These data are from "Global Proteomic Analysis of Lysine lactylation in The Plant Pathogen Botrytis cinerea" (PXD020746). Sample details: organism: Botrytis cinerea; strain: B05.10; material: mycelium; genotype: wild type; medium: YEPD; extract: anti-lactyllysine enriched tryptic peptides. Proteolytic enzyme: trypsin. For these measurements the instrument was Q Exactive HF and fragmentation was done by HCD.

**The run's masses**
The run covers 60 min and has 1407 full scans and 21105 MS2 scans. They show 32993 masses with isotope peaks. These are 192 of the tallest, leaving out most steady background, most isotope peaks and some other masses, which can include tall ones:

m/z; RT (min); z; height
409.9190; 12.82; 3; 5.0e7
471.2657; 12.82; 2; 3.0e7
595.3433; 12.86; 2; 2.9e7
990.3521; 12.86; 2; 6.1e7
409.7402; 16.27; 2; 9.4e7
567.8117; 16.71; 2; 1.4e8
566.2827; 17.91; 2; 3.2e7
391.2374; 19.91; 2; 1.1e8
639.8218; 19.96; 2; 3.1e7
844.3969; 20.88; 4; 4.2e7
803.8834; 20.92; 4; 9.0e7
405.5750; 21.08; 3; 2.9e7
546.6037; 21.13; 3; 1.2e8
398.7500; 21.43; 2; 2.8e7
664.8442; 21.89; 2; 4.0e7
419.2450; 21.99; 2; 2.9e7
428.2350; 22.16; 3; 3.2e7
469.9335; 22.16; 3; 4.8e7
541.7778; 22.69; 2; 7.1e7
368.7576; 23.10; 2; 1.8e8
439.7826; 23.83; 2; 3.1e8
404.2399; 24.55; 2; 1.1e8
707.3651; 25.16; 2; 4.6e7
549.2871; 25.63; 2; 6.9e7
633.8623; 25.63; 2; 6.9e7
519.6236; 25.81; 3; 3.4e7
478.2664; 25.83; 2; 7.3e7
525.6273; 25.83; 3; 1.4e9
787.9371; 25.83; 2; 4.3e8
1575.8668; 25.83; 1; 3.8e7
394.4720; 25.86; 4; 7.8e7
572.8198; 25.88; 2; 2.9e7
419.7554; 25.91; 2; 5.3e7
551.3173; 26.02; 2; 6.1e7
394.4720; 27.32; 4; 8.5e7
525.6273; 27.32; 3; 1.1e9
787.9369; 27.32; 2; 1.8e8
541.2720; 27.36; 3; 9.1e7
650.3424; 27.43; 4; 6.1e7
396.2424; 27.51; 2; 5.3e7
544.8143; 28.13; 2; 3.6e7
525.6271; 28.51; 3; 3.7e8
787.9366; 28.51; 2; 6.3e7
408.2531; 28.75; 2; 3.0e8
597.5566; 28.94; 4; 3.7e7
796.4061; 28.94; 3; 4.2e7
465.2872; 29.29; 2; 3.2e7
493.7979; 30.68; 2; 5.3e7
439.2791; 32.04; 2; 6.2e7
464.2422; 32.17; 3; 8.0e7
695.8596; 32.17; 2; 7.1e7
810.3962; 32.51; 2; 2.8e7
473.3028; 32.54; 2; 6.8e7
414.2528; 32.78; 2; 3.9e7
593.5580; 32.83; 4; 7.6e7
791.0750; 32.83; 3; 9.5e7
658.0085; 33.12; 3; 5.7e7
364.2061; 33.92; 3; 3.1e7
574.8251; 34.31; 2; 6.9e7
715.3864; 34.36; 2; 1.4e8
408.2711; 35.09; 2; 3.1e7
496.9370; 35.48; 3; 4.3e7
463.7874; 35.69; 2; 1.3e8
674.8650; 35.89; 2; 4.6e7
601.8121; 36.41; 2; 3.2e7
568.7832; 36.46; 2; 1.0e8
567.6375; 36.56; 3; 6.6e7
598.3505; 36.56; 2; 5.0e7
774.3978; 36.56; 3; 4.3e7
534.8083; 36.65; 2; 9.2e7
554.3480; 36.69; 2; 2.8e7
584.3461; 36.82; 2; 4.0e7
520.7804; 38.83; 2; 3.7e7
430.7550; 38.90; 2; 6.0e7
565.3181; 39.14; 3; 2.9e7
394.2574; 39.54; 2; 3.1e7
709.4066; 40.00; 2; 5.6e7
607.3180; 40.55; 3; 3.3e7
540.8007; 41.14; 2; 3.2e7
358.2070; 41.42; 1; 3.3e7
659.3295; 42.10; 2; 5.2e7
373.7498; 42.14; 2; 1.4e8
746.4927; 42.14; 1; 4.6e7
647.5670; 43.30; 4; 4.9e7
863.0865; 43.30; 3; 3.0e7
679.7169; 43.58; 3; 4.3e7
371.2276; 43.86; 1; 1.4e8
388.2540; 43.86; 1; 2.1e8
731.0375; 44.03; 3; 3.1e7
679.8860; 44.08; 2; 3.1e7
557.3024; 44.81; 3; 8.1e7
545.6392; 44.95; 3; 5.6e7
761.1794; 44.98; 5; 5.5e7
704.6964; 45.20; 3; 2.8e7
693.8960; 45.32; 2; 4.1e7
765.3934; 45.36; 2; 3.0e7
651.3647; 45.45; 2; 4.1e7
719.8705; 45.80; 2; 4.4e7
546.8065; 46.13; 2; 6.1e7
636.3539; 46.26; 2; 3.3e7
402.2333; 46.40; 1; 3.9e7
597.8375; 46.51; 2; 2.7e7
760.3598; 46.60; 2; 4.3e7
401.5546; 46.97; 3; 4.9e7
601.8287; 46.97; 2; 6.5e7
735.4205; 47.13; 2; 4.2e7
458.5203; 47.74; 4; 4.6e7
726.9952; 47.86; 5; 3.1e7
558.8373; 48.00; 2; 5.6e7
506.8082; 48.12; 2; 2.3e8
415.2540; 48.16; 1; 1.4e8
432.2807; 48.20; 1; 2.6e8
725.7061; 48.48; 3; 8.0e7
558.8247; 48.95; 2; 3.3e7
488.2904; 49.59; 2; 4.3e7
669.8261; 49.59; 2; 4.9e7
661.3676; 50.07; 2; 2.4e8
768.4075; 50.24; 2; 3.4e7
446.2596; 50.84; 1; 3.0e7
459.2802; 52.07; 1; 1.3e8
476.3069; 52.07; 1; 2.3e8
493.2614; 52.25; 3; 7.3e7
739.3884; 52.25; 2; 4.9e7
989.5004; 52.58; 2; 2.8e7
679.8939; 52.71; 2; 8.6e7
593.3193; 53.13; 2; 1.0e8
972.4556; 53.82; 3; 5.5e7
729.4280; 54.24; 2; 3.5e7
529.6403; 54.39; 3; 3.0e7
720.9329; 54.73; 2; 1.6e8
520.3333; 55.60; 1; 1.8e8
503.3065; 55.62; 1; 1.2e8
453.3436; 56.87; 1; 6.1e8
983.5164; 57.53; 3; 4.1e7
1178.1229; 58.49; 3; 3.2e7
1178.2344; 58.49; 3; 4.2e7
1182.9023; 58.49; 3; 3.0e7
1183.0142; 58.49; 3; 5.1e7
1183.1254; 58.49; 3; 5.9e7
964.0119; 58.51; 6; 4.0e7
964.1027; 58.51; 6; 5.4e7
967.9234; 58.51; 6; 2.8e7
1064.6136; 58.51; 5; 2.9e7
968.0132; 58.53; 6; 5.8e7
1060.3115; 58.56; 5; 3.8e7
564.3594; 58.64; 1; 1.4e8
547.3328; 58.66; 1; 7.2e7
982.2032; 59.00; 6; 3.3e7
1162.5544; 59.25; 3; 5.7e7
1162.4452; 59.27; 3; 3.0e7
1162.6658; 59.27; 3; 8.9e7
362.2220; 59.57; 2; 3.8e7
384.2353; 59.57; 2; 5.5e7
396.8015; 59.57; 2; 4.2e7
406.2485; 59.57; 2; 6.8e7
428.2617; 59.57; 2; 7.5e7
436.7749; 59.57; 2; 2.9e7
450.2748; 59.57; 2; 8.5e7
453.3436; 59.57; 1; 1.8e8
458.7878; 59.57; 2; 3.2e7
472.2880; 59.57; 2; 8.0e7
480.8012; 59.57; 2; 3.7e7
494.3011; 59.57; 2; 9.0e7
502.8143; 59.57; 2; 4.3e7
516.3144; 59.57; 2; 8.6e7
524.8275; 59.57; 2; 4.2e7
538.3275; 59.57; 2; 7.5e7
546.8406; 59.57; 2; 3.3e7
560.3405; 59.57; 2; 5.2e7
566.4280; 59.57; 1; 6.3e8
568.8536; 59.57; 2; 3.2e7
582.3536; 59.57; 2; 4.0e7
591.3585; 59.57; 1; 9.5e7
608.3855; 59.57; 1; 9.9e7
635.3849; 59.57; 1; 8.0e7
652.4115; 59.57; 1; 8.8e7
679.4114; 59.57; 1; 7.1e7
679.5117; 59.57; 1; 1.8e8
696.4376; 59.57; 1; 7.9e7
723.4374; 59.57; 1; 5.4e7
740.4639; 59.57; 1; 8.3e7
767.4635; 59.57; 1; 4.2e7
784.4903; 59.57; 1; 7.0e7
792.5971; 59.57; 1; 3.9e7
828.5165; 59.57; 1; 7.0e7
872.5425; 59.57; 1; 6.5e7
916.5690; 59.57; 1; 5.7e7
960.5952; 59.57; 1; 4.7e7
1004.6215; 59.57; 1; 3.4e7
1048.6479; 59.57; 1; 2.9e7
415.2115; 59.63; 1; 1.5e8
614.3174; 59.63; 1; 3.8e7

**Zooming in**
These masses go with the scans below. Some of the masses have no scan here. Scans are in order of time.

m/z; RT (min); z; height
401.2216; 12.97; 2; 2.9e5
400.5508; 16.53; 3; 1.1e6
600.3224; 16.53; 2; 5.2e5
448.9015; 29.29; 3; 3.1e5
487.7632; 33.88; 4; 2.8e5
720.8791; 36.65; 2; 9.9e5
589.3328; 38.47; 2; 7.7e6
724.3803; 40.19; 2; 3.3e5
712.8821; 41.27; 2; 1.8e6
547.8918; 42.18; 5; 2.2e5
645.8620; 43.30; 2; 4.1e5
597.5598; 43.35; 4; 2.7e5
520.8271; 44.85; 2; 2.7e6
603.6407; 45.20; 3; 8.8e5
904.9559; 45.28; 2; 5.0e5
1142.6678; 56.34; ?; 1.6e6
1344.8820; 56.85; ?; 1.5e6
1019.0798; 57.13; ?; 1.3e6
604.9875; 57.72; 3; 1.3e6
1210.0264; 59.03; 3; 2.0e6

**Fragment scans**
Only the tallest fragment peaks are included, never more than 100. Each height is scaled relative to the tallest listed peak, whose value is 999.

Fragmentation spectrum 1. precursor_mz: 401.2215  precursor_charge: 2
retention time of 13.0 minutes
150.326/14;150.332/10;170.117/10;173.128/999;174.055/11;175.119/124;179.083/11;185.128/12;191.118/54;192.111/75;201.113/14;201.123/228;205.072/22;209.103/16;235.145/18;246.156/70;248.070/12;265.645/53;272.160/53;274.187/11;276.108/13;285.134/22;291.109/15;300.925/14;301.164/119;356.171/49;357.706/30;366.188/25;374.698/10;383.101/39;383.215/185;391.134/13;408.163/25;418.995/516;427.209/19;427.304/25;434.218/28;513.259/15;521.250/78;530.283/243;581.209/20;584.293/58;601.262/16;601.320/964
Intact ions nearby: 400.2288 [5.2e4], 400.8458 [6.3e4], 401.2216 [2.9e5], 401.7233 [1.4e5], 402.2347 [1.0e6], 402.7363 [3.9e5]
Candidates, best first:
#1 SIAFHAR | 95%
Explained peaks: 173.128 a2 | 175.119 y1 | 185.128 int IA | 201.123 b2 | 209.103 int HA | 246.156 y2 | 265.645 y4²⁺ | 272.160 b3 | 285.134 int FH | 301.164 y5²⁺ | 356.171 int AFH | 357.706 y6²⁺ | 366.188 y3-NH3 | 383.215 y3 | 427.209 int AFHA | 513.259 y4-NH3 | 530.283 y4 | 584.293 y5-NH3 | 601.320 y5

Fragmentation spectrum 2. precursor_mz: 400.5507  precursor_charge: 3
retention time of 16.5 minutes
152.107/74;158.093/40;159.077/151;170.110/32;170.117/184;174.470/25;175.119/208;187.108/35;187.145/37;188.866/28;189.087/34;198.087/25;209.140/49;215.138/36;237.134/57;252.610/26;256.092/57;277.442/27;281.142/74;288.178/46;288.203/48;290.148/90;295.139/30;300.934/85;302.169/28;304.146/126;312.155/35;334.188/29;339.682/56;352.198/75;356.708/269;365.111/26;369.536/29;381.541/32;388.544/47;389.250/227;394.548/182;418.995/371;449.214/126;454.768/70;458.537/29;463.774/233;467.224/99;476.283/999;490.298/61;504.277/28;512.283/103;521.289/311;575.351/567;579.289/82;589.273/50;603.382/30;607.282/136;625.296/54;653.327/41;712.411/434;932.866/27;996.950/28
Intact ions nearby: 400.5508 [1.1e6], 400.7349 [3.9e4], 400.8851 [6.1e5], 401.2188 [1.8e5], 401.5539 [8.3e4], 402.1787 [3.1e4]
Candidates, best first:
#1 GTDK[hydroxyisobutyryl]HVSTIR | 90%
Explained peaks: 158.093 y1-NH3 | 159.077 b2 | 175.119 y1 | 187.108 int VS | 187.145 int TI-CO | 189.087 int ST | 209.140 int HV-CO | 215.138 int TI | 237.134 int HV | 256.092 b3-H2O | 288.178 y5²⁺ | 288.203 y2 | 302.169 int STI | 304.146 b5-H2O²⁺ | 352.198 int K[hydroxyisobutyryl]H | 356.708 y6²⁺ | 381.541 y9³⁺ | 389.250 y3 | 394.548 parent-H2O³⁺ | 454.768 y7-H2O²⁺ | 463.774 y7²⁺ | 467.224 int DK[hydroxyisobutyryl]H | 476.283 y4 | 512.283 y8-H2O²⁺ | 521.289 y8²⁺ | 575.351 y5 | 607.282 b5-H2O | 625.296 b5 | 712.411 y6

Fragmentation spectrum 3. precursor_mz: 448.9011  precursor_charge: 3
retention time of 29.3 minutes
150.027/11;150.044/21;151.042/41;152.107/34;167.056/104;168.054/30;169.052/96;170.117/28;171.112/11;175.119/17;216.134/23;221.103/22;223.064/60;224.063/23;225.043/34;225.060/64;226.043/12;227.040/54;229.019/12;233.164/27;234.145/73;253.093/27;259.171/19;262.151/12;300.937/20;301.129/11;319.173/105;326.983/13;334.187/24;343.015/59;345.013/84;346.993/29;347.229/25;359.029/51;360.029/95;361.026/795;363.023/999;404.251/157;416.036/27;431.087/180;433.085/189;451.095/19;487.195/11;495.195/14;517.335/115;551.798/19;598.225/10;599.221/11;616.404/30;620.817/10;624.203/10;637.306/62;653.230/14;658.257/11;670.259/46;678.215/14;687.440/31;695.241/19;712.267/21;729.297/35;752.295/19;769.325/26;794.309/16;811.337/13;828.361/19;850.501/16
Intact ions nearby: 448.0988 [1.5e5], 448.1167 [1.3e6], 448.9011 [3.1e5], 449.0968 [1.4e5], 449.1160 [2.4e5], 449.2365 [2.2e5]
Candidates, best first:
#1 NQDHYAVLGLSK | 90%
Explained peaks: 216.134 y2-H2O | 234.145 y2 | 259.171 y5²⁺ | 347.229 y3 | 404.251 y4 | 495.195 b4 | 517.335 y5 | 551.798 y10²⁺ | 616.404 y6 | 658.257 b5 | 687.440 y7 | 712.267 b6-NH3 | 729.297 b6 | 811.337 b7-NH3 | 828.361 b7 | 850.501 y8

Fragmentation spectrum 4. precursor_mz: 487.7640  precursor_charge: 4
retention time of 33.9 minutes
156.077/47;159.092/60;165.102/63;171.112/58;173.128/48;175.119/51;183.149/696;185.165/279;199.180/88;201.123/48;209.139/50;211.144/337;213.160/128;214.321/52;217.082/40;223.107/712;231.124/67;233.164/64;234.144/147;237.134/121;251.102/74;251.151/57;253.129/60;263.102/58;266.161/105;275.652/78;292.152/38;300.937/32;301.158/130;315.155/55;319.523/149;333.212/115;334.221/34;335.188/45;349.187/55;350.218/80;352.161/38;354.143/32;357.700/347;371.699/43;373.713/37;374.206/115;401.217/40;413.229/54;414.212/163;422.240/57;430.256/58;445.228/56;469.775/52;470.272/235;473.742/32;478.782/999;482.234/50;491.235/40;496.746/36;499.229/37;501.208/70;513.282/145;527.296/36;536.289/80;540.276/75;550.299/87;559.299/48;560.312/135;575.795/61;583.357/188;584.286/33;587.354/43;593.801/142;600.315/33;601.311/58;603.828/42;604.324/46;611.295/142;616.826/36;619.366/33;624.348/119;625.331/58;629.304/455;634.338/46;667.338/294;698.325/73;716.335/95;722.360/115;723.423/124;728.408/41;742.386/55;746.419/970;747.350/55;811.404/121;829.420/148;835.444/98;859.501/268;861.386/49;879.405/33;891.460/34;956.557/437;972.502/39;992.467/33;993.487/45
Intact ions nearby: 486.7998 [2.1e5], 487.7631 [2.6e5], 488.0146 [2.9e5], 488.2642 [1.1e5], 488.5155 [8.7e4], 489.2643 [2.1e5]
Candidates, best first:
#1 KHSEFISYPIYLHVSK | 99%
Explained peaks: 173.128 int IS-CO | 183.149 int PI-CO | 201.123 int IS | 209.139 int HV-CO | 211.144 int PI | 217.082 int SE | 223.107 int SY-CO | 234.144 y2 | 237.134 int HV | 251.102 int SY | 251.151 int LH | 266.161 b2 | 315.155 b5²⁺ | 319.523 y8³⁺ | 333.212 y3 | 350.218 int LHV | 354.143 int HSE | 371.699 b6²⁺ | 373.713 y6²⁺ | 374.206 int YPI | 414.212 int YLH | 430.256 y7²⁺ | 469.775 y8-H2O²⁺ | 470.272 y4 | 478.782 y8²⁺ | 482.234 b4 | 496.746 b8²⁺ | 501.208 int HSEF | 513.282 int YLHV | 527.296 int IYLH | 560.312 y9²⁺ | 583.357 y5 | 601.311 b15³⁺ | 603.828 y10²⁺ | 611.295 b5-H2O | 624.348 int PIYLH | 629.304 b5 | 723.423 int PIYLHV | 728.408 y6-H2O | 742.386 b6 | 746.419 y6 | 811.404 b7-H2O | 829.420 b7 | 859.501 y7 | 956.557 y8

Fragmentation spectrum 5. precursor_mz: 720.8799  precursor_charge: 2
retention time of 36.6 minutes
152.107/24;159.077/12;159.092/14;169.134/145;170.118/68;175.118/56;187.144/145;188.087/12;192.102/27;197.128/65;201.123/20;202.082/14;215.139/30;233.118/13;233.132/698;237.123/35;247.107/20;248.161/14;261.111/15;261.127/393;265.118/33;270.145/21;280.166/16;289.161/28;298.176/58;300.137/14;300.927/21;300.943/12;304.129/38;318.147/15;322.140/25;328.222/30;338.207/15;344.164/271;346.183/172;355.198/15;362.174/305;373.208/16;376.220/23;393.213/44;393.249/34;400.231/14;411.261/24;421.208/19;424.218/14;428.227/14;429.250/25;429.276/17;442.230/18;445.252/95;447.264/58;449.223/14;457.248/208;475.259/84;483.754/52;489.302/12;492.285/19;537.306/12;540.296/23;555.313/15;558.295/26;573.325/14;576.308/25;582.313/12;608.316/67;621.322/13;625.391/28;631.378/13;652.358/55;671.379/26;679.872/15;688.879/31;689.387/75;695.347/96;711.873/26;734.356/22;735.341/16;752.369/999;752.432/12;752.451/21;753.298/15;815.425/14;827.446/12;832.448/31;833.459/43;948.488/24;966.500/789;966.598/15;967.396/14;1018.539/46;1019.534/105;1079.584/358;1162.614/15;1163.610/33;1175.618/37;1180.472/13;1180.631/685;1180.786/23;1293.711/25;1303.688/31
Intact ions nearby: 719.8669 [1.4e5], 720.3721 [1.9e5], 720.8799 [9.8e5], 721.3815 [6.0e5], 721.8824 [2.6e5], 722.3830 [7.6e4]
Candidates, best first:
#1 M[Oxidation]ITIK[hydroxyisobutyryl]GSYVGNR | 90%
Explained peaks: 175.118 y1 | 187.144 int IT-CO | 197.128 b2-CH4SO | 215.139 int IT | 233.132 a2 | 261.127 b2 | 289.161 y2 | 298.176 b3-CH4SO | 328.222 int IK[hydroxyisobutyryl] | 344.164 b3-H2O | 346.183 y3 | 362.174 b3 | 411.261 b4-CH4SO | 428.227 y4-NH3 | 445.252 y4 | 447.264 a4 | 457.248 b4-H2O | 475.259 b4 | 483.754 y8²⁺ | 540.296 y9²⁺ | 608.316 y5 | 625.391 b5-CH4SO | 671.379 b5-H2O | 688.879 parent-CH4SO²⁺ | 689.387 b5 | 695.347 y6 | 711.873 parent-H2O²⁺ | 734.356 y7-H2O | 735.341 y7-NH3 | 752.369 y7 | 815.425 b7-H2O | 948.488 y8-H2O | 966.500 y8 | 1079.584 y9 | 1162.614 y10-H2O | 1163.610 y10-NH3 | 1180.631 y10 | 1293.711 y11

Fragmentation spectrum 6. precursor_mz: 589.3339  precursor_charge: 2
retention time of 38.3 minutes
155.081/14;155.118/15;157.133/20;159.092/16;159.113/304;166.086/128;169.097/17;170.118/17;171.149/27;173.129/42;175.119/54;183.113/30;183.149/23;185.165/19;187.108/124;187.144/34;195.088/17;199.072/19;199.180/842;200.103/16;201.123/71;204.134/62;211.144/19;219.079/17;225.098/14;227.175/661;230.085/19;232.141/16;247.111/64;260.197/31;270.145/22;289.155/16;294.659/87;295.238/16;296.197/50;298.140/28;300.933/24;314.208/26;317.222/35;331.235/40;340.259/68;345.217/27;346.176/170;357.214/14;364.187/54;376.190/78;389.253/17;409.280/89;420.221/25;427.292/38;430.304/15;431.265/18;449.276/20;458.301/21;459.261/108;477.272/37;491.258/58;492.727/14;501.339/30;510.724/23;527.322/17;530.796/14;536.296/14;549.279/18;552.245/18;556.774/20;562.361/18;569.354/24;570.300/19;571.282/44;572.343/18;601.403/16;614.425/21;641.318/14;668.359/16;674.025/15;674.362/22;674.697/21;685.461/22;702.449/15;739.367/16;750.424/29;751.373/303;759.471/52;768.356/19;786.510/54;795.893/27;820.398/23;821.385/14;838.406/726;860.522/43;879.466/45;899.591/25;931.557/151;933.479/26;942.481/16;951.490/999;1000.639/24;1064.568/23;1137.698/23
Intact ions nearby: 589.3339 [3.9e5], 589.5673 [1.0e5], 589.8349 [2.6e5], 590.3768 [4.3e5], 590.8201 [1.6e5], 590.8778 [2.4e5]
Candidates, best first:
#1 LILSYPASTGR | 99%
Explained peaks: 169.097 int PA | 173.129 int LS-CO | 175.119 y1 | 183.113 int LS-H2O | 199.180 a2 | 201.123 int LS | 227.175 b2 | 232.141 y2 | 294.659 y6²⁺ | 296.197 int ILS-H2O | 314.208 int ILS | 340.259 b3 | 346.176 int LSY-H2O | 364.187 int LSY | 376.190 y7²⁺ | 409.280 b4-H2O | 420.221 y4 | 427.292 b4 | 477.272 int ILSY | 491.258 y5 | 570.300 y6-H2O | 571.282 y6-NH3 | 572.343 b5-H2O | 751.373 y7 | 820.398 y8-H2O | 821.385 y8-NH3 | 838.406 y8 | 933.479 y9-H2O | 951.490 y9 | 1064.568 y10

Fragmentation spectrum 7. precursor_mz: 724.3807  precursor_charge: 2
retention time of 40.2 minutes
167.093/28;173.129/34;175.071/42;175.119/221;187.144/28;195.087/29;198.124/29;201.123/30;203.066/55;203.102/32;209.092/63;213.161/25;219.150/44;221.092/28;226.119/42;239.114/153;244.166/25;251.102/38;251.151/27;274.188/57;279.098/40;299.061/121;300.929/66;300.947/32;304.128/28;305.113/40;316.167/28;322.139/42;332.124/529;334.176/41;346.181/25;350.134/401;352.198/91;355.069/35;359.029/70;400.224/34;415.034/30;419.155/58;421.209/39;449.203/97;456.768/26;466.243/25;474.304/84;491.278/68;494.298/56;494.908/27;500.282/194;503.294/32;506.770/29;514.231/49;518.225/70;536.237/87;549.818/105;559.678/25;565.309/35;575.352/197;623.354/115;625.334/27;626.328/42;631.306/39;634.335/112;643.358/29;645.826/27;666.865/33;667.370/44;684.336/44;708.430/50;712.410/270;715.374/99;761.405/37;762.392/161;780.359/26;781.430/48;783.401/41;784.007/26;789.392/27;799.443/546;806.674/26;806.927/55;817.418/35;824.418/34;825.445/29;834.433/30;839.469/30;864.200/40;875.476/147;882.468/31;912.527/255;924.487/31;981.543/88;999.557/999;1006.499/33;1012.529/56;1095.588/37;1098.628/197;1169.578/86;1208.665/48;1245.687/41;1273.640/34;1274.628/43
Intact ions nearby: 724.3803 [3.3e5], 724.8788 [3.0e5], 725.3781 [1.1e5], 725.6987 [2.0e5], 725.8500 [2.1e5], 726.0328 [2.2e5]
Candidates, best first:
#1 DSFVSLSHTSLVR | 99%
Explained peaks: 173.129 int SL-CO | 175.071 a2 | 175.119 y1 | 201.123 int SL | 203.066 b2 | 213.161 int LV | 239.114 int HT | 274.188 y2 | 316.167 int SFV-H2O | 322.139 a3 | 332.124 b3-H2O | 334.176 int SFV | 350.134 b3 | 400.224 y7²⁺ | 421.209 a4 | 449.203 b4 | 456.768 y8²⁺ | 474.304 y4 | 491.278 y9-H2O²⁺ | 500.282 y9²⁺ | 518.225 b5-H2O | 536.237 b5 | 549.818 y10²⁺ | 575.352 y5 | 623.354 y11²⁺ | 631.306 b6-H2O | 666.865 y12²⁺ | 667.370 y12²⁺ iso1 | 712.410 y6 | 715.374 parent-H2O²⁺ | 781.430 y7-H2O | 799.443 y7 | 912.527 y8 | 981.543 y9-H2O | 999.557 y9 | 1098.628 y10 | 1245.687 y11 | 1273.640 b12

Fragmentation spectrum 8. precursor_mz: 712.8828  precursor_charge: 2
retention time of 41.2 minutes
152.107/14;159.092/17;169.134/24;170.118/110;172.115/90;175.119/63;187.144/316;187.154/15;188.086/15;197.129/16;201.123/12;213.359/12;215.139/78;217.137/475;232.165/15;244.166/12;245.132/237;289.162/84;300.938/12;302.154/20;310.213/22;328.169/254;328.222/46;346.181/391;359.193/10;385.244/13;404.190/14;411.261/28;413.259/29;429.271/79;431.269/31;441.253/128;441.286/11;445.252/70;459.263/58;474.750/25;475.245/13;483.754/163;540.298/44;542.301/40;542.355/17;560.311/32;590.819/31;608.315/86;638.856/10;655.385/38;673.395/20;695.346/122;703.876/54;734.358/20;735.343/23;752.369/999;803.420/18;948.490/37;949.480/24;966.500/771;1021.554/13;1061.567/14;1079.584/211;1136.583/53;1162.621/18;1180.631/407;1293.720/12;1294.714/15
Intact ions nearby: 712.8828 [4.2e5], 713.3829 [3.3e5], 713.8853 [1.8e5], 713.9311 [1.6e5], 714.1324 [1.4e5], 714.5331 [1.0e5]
Compared with scan 5, this peptide measures about 15.99 Da lighter. Recurring here: that scan's y4, y5, y6, y7, y8, y8²⁺, y10 and y11. Moved by the same mass: that scan's b2 to 245.132, b3 to 346.181, b4 to 459.263, b5 to 673.395.
Candidates, best first:
#1 MITIK[hydroxyisobutyryl]GSYVGNR | 90%
Explained peaks: 175.119 y1 | 187.144 int IT-CO | 197.129 int IT-H2O | 215.139 int IT | 217.137 a2 | 245.132 b2 | 289.162 y2 | 328.169 b3-H2O | 328.222 int IK[hydroxyisobutyryl] | 346.181 b3 | 359.193 int K[hydroxyisobutyryl]GS | 385.244 int IK[hydroxyisobutyryl]G | 411.261 int TIK[hydroxyisobutyryl]-H2O | 429.271 int TIK[hydroxyisobutyryl] | 431.269 a4 | 441.253 b4-H2O | 445.252 y4 | 459.263 b4 | 474.750 y8-H2O²⁺ | 475.245 y8-NH3²⁺ | 483.754 y8²⁺ | 540.298 b9²⁺ | 542.355 int ITIK[hydroxyisobutyryl] | 590.819 y10²⁺ | 608.315 y5 | 655.385 b5-H2O | 673.395 b5 | 695.346 y6 | 703.876 parent-H2O²⁺ | 734.358 y7-H2O | 735.343 y7-NH3 | 752.369 y7 | 948.490 y8-H2O | 949.480 y8-NH3 | 966.500 y8 | 1061.567 b9-H2O | 1079.584 b9 | 1162.621 y10-H2O | 1180.631 y10 | 1293.720 y11 | 1294.714 y11 iso1

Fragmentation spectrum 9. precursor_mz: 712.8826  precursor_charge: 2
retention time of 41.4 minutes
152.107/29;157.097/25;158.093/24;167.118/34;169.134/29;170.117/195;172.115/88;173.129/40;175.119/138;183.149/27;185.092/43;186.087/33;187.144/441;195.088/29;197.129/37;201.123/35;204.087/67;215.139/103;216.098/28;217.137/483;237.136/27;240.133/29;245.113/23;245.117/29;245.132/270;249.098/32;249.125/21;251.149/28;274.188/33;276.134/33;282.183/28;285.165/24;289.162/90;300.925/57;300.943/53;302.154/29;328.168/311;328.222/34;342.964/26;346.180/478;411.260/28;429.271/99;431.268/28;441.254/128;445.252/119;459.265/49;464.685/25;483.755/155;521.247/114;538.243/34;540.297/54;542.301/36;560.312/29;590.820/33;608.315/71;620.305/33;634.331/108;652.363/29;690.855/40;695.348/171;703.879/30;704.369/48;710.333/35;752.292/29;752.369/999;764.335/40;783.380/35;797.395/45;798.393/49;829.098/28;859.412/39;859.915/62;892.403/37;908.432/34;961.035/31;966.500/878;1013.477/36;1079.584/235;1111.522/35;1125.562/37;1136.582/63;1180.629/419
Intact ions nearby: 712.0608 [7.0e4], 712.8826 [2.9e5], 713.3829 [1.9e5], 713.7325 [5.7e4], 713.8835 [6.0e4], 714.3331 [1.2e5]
The same precursor as scan 8 and at about the same time. Recurring here: that scan's y4, y5, y6, y7, y8, y8²⁺, y10 and y10²⁺.
Candidates, best first:
#1 MITIK[hydroxyisobutyryl]GSYVGNR | 90%
Explained peaks: 157.097 int VG | 158.093 y1-NH3 | 175.119 y1 | 187.144 int IT-CO | 197.129 int IT-H2O | 215.139 int IT | 217.137 a2 | 245.132 b2 | 289.162 y2 | 328.168 b3-H2O | 328.222 int IK[hydroxyisobutyryl] | 346.180 b3 | 411.260 int TIK[hydroxyisobutyryl]-H2O | 429.271 int TIK[hydroxyisobutyryl] | 431.268 a4 | 441.254 b4-H2O | 445.252 y4 | 459.265 b4 | 483.755 y8²⁺ | 540.297 b9²⁺ | 590.820 y10²⁺ | 608.315 y5 | 695.348 y6 | 703.879 parent-H2O²⁺ | 704.369 parent-NH3²⁺ | 752.369 y7 | 966.500 y8 | 1079.584 b9 | 1180.629 y10

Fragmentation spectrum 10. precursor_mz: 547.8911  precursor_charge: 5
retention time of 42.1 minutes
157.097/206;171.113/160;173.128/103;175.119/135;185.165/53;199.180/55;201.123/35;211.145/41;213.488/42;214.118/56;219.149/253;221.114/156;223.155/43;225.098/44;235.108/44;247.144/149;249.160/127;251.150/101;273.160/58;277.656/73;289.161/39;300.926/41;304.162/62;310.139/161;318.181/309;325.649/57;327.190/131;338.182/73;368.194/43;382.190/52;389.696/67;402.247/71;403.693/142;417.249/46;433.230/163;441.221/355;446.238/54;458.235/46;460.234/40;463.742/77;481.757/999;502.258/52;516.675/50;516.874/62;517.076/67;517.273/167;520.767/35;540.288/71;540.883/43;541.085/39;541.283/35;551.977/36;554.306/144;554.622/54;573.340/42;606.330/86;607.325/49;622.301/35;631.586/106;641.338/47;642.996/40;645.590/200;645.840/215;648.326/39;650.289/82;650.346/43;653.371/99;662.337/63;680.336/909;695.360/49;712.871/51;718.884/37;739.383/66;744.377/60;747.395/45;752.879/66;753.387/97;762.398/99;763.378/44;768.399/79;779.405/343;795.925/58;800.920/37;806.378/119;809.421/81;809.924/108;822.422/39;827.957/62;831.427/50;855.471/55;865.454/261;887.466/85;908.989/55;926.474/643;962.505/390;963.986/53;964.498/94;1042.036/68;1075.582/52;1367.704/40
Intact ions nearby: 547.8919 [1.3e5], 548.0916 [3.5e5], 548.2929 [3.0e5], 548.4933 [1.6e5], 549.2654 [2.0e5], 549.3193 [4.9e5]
Candidates, best first:
#1 GVGPDKDHIYLQLSHLPPDVLHER | 99%
Explained peaks: 157.097 b2 | 173.128 int LS-CO | 175.119 y1 | 201.123 int LS | 211.145 int LP | 214.118 b3 | 221.114 y3²⁺ | 223.155 int HI-CO | 225.098 int SH | 251.150 int HI | 277.656 y4²⁺ | 304.162 y2 | 310.139 int PPD | 318.181 y5-H2O²⁺ | 327.190 y5²⁺ | 338.182 int LSH | 403.693 b8²⁺ | 433.230 y7²⁺ | 441.221 y3 | 460.234 b9²⁺ | 481.757 y8²⁺ | 516.675 y22⁵⁺ | 516.874 y22⁵⁺ iso1 | 517.076 y22⁵⁺ iso2 | 517.273 y22⁵⁺ iso3 | 551.977 y14³⁺ | 554.306 y4 | 606.330 y15³⁺ | 641.338 y11-H2O²⁺ | 650.346 y11²⁺ | 653.371 y5 | 662.337 b12²⁺ | 718.884 b13²⁺ | 753.387 b14-H2O²⁺ | 762.398 b14²⁺ | 768.399 y6 | 806.378 b8 | 822.422 b15-NH3²⁺ | 865.454 y7 | 887.466 b16²⁺ | 908.989 y15²⁺ | 962.505 y8 | 1042.036 b19²⁺ | 1075.582 y9

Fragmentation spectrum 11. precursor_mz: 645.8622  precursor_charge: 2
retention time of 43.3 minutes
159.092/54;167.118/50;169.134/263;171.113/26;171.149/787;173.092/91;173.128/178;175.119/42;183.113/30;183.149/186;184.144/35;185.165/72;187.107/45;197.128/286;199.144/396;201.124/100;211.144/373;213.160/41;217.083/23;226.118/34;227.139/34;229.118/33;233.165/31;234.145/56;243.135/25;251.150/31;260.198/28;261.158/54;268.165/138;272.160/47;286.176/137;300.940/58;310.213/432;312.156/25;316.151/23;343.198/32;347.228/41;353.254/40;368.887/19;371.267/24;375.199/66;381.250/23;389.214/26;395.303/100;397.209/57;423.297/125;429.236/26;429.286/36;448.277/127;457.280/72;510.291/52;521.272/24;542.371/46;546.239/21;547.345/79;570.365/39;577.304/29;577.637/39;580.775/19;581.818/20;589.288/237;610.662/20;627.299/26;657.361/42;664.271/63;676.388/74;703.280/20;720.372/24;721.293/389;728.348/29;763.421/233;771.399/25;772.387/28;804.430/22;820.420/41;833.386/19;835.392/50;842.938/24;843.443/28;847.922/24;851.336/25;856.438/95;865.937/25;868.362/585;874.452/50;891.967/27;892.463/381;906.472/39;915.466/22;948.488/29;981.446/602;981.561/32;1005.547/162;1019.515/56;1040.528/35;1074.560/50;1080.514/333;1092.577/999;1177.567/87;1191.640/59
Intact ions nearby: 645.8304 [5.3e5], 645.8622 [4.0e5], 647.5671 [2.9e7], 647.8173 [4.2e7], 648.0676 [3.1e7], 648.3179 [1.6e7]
Candidates, best first:
#1 VVSLESEVTSLK | 99%
Explained peaks: 171.149 a2 | 199.144 b2 | 260.198 y2 | 268.165 b3-H2O | 286.176 b3 | 316.151 int SEV | 347.228 y3 | 381.250 b4-H2O | 429.236 int VSLE | 448.277 y4 | 510.291 b5-H2O | 547.345 y5 | 676.388 y6 | 763.421 y7 | 843.443 b8 | 874.452 y8-H2O | 892.463 y8 | 1005.547 y9 | 1074.560 y10-H2O | 1092.577 y10 | 1191.640 y11
Probable second peptide in the scan: LPVLFGC[Carbamidomethyl]ENNK, 2+, precursor 645.83. Ions: 211.144 b2 | 261.158 y2 | 310.213 b3 | 375.199 y3 | 423.297 b4 | 570.365 b5 | 664.271 y5 | 721.293 y6 | 868.362 y7 | 981.446 y8 | 1080.514 y9 | 1177.567 y10

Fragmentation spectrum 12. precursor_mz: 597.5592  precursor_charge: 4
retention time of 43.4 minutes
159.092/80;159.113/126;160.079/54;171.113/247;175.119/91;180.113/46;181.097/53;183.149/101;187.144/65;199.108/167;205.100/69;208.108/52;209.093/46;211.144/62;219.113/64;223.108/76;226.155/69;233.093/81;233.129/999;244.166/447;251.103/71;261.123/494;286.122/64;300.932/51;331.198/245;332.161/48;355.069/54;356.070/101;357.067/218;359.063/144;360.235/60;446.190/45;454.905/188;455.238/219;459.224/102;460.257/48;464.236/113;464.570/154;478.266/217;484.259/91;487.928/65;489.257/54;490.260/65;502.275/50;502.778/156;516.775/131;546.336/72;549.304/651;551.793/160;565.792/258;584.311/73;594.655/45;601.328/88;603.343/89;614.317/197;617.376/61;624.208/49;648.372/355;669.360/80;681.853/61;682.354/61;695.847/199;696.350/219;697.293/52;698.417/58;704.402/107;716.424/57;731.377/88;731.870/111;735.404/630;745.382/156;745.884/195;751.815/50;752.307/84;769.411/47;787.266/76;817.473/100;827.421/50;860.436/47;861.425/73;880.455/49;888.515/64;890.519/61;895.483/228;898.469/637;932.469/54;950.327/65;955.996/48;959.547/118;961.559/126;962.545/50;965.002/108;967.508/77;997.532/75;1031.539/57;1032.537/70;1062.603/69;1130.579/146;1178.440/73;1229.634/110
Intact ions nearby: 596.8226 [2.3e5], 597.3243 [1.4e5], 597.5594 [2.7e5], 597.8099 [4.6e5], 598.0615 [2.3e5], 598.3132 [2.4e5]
Candidates, best first:
#1 PYPTPLLGHHNYVYSVAFSPK | 99%
Explained peaks: 171.113 int LG | 181.097 int PT-H2O | 183.149 int PL-CO | 199.108 int PT | 211.144 int PL | 219.113 int AF | 223.108 int YS-CO | 226.155 y2-H2O | 233.093 int YS-H2O | 233.129 a2 | 244.166 y2 | 251.103 int YS | 261.123 b2 | 331.198 y3 | 332.161 int FSP | 446.190 int GHHN | 459.224 b4 | 460.257 y4-H2O | 464.236 b12³⁺ | 464.570 b12³⁺ iso1 | 478.266 y4 | 549.304 y5 | 614.317 b11²⁺ | 648.372 y6 | 669.360 b6 | 695.847 b12²⁺ | 696.350 b12²⁺ iso1 | 735.404 y7 | 745.382 b13²⁺ | 745.884 b13²⁺ iso1 | 861.425 b15-H2O²⁺ | 880.455 y8-H2O | 898.469 y8 | 955.996 y17-H2O²⁺ | 965.002 y17²⁺ | 997.532 y9

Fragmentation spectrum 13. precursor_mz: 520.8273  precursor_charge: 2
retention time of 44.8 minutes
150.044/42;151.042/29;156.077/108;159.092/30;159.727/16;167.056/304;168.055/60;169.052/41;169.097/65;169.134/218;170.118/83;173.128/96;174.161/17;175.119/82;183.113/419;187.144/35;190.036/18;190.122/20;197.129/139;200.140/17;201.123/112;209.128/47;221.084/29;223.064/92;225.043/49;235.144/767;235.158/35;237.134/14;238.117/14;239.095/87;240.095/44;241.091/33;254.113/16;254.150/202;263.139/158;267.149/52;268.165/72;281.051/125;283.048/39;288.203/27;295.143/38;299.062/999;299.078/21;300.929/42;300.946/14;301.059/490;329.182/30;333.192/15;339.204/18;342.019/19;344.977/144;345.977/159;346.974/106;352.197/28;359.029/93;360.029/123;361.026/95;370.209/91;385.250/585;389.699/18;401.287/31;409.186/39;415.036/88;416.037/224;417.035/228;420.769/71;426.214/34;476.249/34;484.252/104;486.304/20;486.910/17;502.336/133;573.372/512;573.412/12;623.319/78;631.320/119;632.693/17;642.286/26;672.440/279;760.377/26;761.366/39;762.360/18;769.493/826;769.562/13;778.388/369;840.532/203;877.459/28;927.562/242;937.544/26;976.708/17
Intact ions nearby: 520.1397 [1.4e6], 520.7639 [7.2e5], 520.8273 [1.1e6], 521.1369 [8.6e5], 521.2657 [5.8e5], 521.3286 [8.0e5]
Candidates, best first:
#1 LSAPVATLLR | 99%
Explained peaks: 173.128 a2 | 175.119 y1 | 183.113 b2-H2O | 201.123 b2 | 254.150 b3-H2O | 268.165 int APV | 288.203 y2 | 339.204 int APVA | 385.250 y7²⁺ | 401.287 y3 | 420.769 y8²⁺ | 502.336 y4 | 573.372 y5 | 672.440 y6 | 769.493 y7 | 840.532 y8 | 927.562 y9

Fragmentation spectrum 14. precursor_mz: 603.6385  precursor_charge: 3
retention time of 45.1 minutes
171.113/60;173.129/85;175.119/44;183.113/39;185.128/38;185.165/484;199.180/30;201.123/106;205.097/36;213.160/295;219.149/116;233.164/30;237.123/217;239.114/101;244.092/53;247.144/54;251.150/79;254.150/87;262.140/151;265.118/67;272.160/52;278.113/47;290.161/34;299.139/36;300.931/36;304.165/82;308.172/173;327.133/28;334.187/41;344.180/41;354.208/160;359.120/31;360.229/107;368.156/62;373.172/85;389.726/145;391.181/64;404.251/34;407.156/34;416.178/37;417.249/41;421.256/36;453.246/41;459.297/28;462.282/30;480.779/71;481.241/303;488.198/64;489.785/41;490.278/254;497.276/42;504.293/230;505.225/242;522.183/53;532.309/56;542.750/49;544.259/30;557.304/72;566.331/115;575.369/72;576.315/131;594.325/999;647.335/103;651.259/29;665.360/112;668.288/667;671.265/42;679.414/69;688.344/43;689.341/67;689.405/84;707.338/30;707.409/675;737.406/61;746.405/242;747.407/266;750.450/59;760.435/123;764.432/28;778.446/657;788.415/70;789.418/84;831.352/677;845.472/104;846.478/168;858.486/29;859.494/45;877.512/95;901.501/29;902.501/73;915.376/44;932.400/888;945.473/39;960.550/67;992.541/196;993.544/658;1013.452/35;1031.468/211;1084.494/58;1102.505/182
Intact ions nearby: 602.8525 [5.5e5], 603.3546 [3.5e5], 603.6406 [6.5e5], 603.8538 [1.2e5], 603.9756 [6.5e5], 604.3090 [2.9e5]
Candidates, best first:
#1 HTELLIAVTYYNEDK | 99%
Explained peaks: 171.113 int AV | 173.129 int VT-CO | 183.113 int VT-H2O | 185.128 int IA | 201.123 int VT | 237.123 int TY-CO | 239.114 b2 | 244.092 int NE | 254.150 int AVT-H2O | 262.140 y2 | 265.118 int TY | 272.160 int AVT | 278.113 int YN | 299.139 int YY-CO | 327.133 int YY | 344.180 int TEL | 354.208 b6²⁺ | 359.120 int NED | 368.156 b3 | 373.172 y3-H2O | 389.726 b7²⁺ | 391.181 y3 | 407.156 int YNE | 416.178 y6²⁺ | 453.246 a4 | 480.779 b9-H2O²⁺ | 481.241 b4 | 488.198 y4-NH3 | 489.785 b9²⁺ | 505.225 y4 | 522.183 int YNED | 542.750 y9-H2O²⁺ | 566.331 a5 | 576.315 b5-H2O | 594.325 b5 | 651.259 y5-NH3 | 668.288 y5 | 679.414 a6 | 689.405 b6-H2O | 707.409 b6 | 750.450 a7 | 760.435 b7-H2O | 778.446 b7 | 831.352 y6 | 877.512 b8 | 915.376 y7-NH3 | 932.400 y7 | 960.550 b9-H2O | 1013.452 y8-H2O | 1031.468 y8 | 1084.494 y9-H2O | 1102.505 y9
Probable second peptide in the scan: FGVLVMGPAGAGK, 2+, precursor 602.33. Ions: 205.097 b2 | 304.165 b3 | 417.249 b4 | 557.304 y7 | 688.344 y8

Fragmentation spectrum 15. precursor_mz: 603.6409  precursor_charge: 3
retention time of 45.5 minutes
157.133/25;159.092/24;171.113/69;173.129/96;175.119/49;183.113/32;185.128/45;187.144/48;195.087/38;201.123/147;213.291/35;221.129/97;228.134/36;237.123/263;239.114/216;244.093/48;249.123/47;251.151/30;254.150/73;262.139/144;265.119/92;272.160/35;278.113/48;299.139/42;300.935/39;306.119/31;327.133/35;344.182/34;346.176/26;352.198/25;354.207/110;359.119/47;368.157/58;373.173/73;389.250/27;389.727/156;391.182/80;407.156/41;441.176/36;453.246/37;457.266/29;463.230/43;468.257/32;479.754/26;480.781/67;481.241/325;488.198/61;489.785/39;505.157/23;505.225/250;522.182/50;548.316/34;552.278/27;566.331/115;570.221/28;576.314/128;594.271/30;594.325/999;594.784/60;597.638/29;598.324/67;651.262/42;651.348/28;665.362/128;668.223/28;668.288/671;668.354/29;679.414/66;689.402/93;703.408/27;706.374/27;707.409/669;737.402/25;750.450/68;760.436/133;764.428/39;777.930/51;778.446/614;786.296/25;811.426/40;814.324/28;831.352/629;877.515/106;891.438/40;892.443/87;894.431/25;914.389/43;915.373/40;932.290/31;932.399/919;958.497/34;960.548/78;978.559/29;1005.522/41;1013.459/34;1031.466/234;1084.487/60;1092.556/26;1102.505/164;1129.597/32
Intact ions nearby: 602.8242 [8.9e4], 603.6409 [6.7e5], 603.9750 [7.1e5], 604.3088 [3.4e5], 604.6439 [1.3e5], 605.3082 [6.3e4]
The same precursor as scan 14 and at about the same time. Recurring here: scan 14's y2, y3, y4, y5, y6, y7, y8 and y9.
Candidates, best first:
#1 HTELLIAVTYYNEDK | 99%
Explained peaks: 157.133 int IA-CO | 171.113 int AV | 173.129 int VT-CO | 183.113 int VT-H2O | 185.128 int IA | 201.123 int VT | 237.123 int TY-CO | 239.114 b2 | 244.093 int NE | 254.150 int AVT-H2O | 262.139 y2 | 265.119 int TY | 272.160 int AVT | 278.113 int YN | 299.139 int YY-CO | 327.133 int YY | 344.182 int TEL | 354.207 b6²⁺ | 359.119 int NED | 368.157 b3 | 373.173 y3-H2O | 389.727 b7²⁺ | 391.182 y3 | 407.156 int YNE | 441.176 int YYN | 453.246 a4 | 457.266 int TELL | 463.230 b4-H2O | 480.781 b9-H2O²⁺ | 481.241 b4 | 488.198 y4-NH3 | 489.785 b9²⁺ | 505.225 y4 | 522.182 int YNED | 566.331 a5 | 570.221 int YYNE | 576.314 b5-H2O | 594.325 b5 | 597.638 parent-H2O³⁺ | 651.262 y5-NH3 | 668.288 y5 | 679.414 a6 | 689.402 b6-H2O | 707.409 b6 | 750.450 a7 | 760.436 b7-H2O | 778.446 b7 | 814.324 y6-NH3 | 831.352 y6 | 877.515 b8 | 914.389 y7-H2O | 915.373 y7-NH3 | 932.399 y7 | 960.548 b9-H2O | 978.559 b9 | 1013.459 y8-H2O | 1031.466 y8 | 1084.487 y9-H2O | 1102.505 y9

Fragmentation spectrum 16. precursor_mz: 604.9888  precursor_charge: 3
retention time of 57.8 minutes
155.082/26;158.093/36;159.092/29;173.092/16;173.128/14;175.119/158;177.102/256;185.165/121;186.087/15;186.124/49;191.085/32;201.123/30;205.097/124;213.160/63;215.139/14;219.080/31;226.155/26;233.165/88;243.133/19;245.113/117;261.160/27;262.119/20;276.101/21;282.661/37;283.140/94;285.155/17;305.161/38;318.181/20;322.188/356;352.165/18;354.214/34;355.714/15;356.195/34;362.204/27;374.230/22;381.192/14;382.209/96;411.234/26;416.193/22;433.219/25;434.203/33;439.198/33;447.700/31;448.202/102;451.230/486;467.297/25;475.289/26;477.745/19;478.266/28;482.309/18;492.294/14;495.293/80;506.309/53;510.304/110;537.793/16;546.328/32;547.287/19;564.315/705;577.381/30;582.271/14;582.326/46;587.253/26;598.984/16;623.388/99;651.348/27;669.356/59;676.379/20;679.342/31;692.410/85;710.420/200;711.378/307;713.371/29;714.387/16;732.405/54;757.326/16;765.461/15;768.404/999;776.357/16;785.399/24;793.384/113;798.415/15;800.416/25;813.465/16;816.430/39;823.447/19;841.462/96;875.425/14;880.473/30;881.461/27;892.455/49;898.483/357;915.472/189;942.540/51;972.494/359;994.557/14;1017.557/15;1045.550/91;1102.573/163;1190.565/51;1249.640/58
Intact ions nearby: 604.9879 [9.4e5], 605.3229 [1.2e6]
Candidates, best first:
#1 KPGQVLSMGFGFIEFR | 99%
Explained peaks: 155.082 int PG | 158.093 y1-NH3 | 173.128 int LS-CO | 175.119 y1 | 177.102 int GF-CO | 185.165 int VL-CO | 186.087 int GQ | 191.085 int SM-CO | 201.123 int LS | 205.097 int GF | 213.160 int VL | 215.139 int IE-CO | 219.080 int SM | 226.155 b2 | 233.165 int FI-CO | 243.133 int IE | 261.160 int FI | 262.119 int GFG | 276.101 int SMG | 282.661 y4²⁺ | 283.140 int PGQ | 285.155 int GQV | 305.161 y2-NH3 | 318.181 int GFI | 322.188 y2 | 352.165 int FGF | 355.714 b7²⁺ | 356.195 y5²⁺ | 382.209 int PGQV | 411.234 b4 | 433.219 y3-H2O | 434.203 y3-NH3 | 451.230 y3 | 477.745 y8-H2O²⁺ | 482.309 a5 | 492.294 b5-H2O | 495.293 int PGQVL | 510.304 b5 | 547.287 y4-NH3 | 564.315 y4 | 582.326 int PGQVLS | 598.984 parent-H2O³⁺ | 623.388 b6 | 692.410 b7-H2O | 710.420 b7 | 711.378 y5 | 768.404 y6 | 785.399 y14-H2O²⁺ | 813.465 a8 | 823.447 b8-H2O | 841.462 b8 | 880.473 b9-H2O | 881.461 b9-NH3 | 898.483 b9 | 915.472 y7 | 972.494 y8 | 1017.557 a10 | 1045.550 b10 | 1102.573 b11 | 1190.565 y10 | 1249.640 b12

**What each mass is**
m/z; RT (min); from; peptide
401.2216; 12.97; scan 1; SIAFHAR
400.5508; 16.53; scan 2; GTDK[hydroxyisobutyryl]HVSTIR
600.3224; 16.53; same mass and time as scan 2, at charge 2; GTDK[hydroxyisobutyryl]HVSTIR
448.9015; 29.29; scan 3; NQDHYAVLGLSK
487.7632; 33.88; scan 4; KHSEFISYPIYLHVSK
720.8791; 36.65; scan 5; M[Oxidation]ITIK[hydroxyisobutyryl]GSYVGNR
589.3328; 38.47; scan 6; LILSYPASTGR
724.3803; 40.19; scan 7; DSFVSLSHTSLVR
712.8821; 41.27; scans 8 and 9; MITIK[hydroxyisobutyryl]GSYVGNR
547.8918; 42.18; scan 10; GVGPDKDHIYLQLSHLPPDVLHER
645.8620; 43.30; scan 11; VVSLESEVTSLK
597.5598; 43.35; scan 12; PYPTPLLGHHNYVYSVAFSPK
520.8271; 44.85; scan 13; LSAPVATLLR
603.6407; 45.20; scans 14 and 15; HTELLIAVTYYNEDK
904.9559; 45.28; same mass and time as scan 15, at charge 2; HTELLIAVTYYNEDK
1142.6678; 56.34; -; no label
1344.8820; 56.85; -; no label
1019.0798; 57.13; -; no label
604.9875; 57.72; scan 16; KPGQVLSMGFGFIEFR
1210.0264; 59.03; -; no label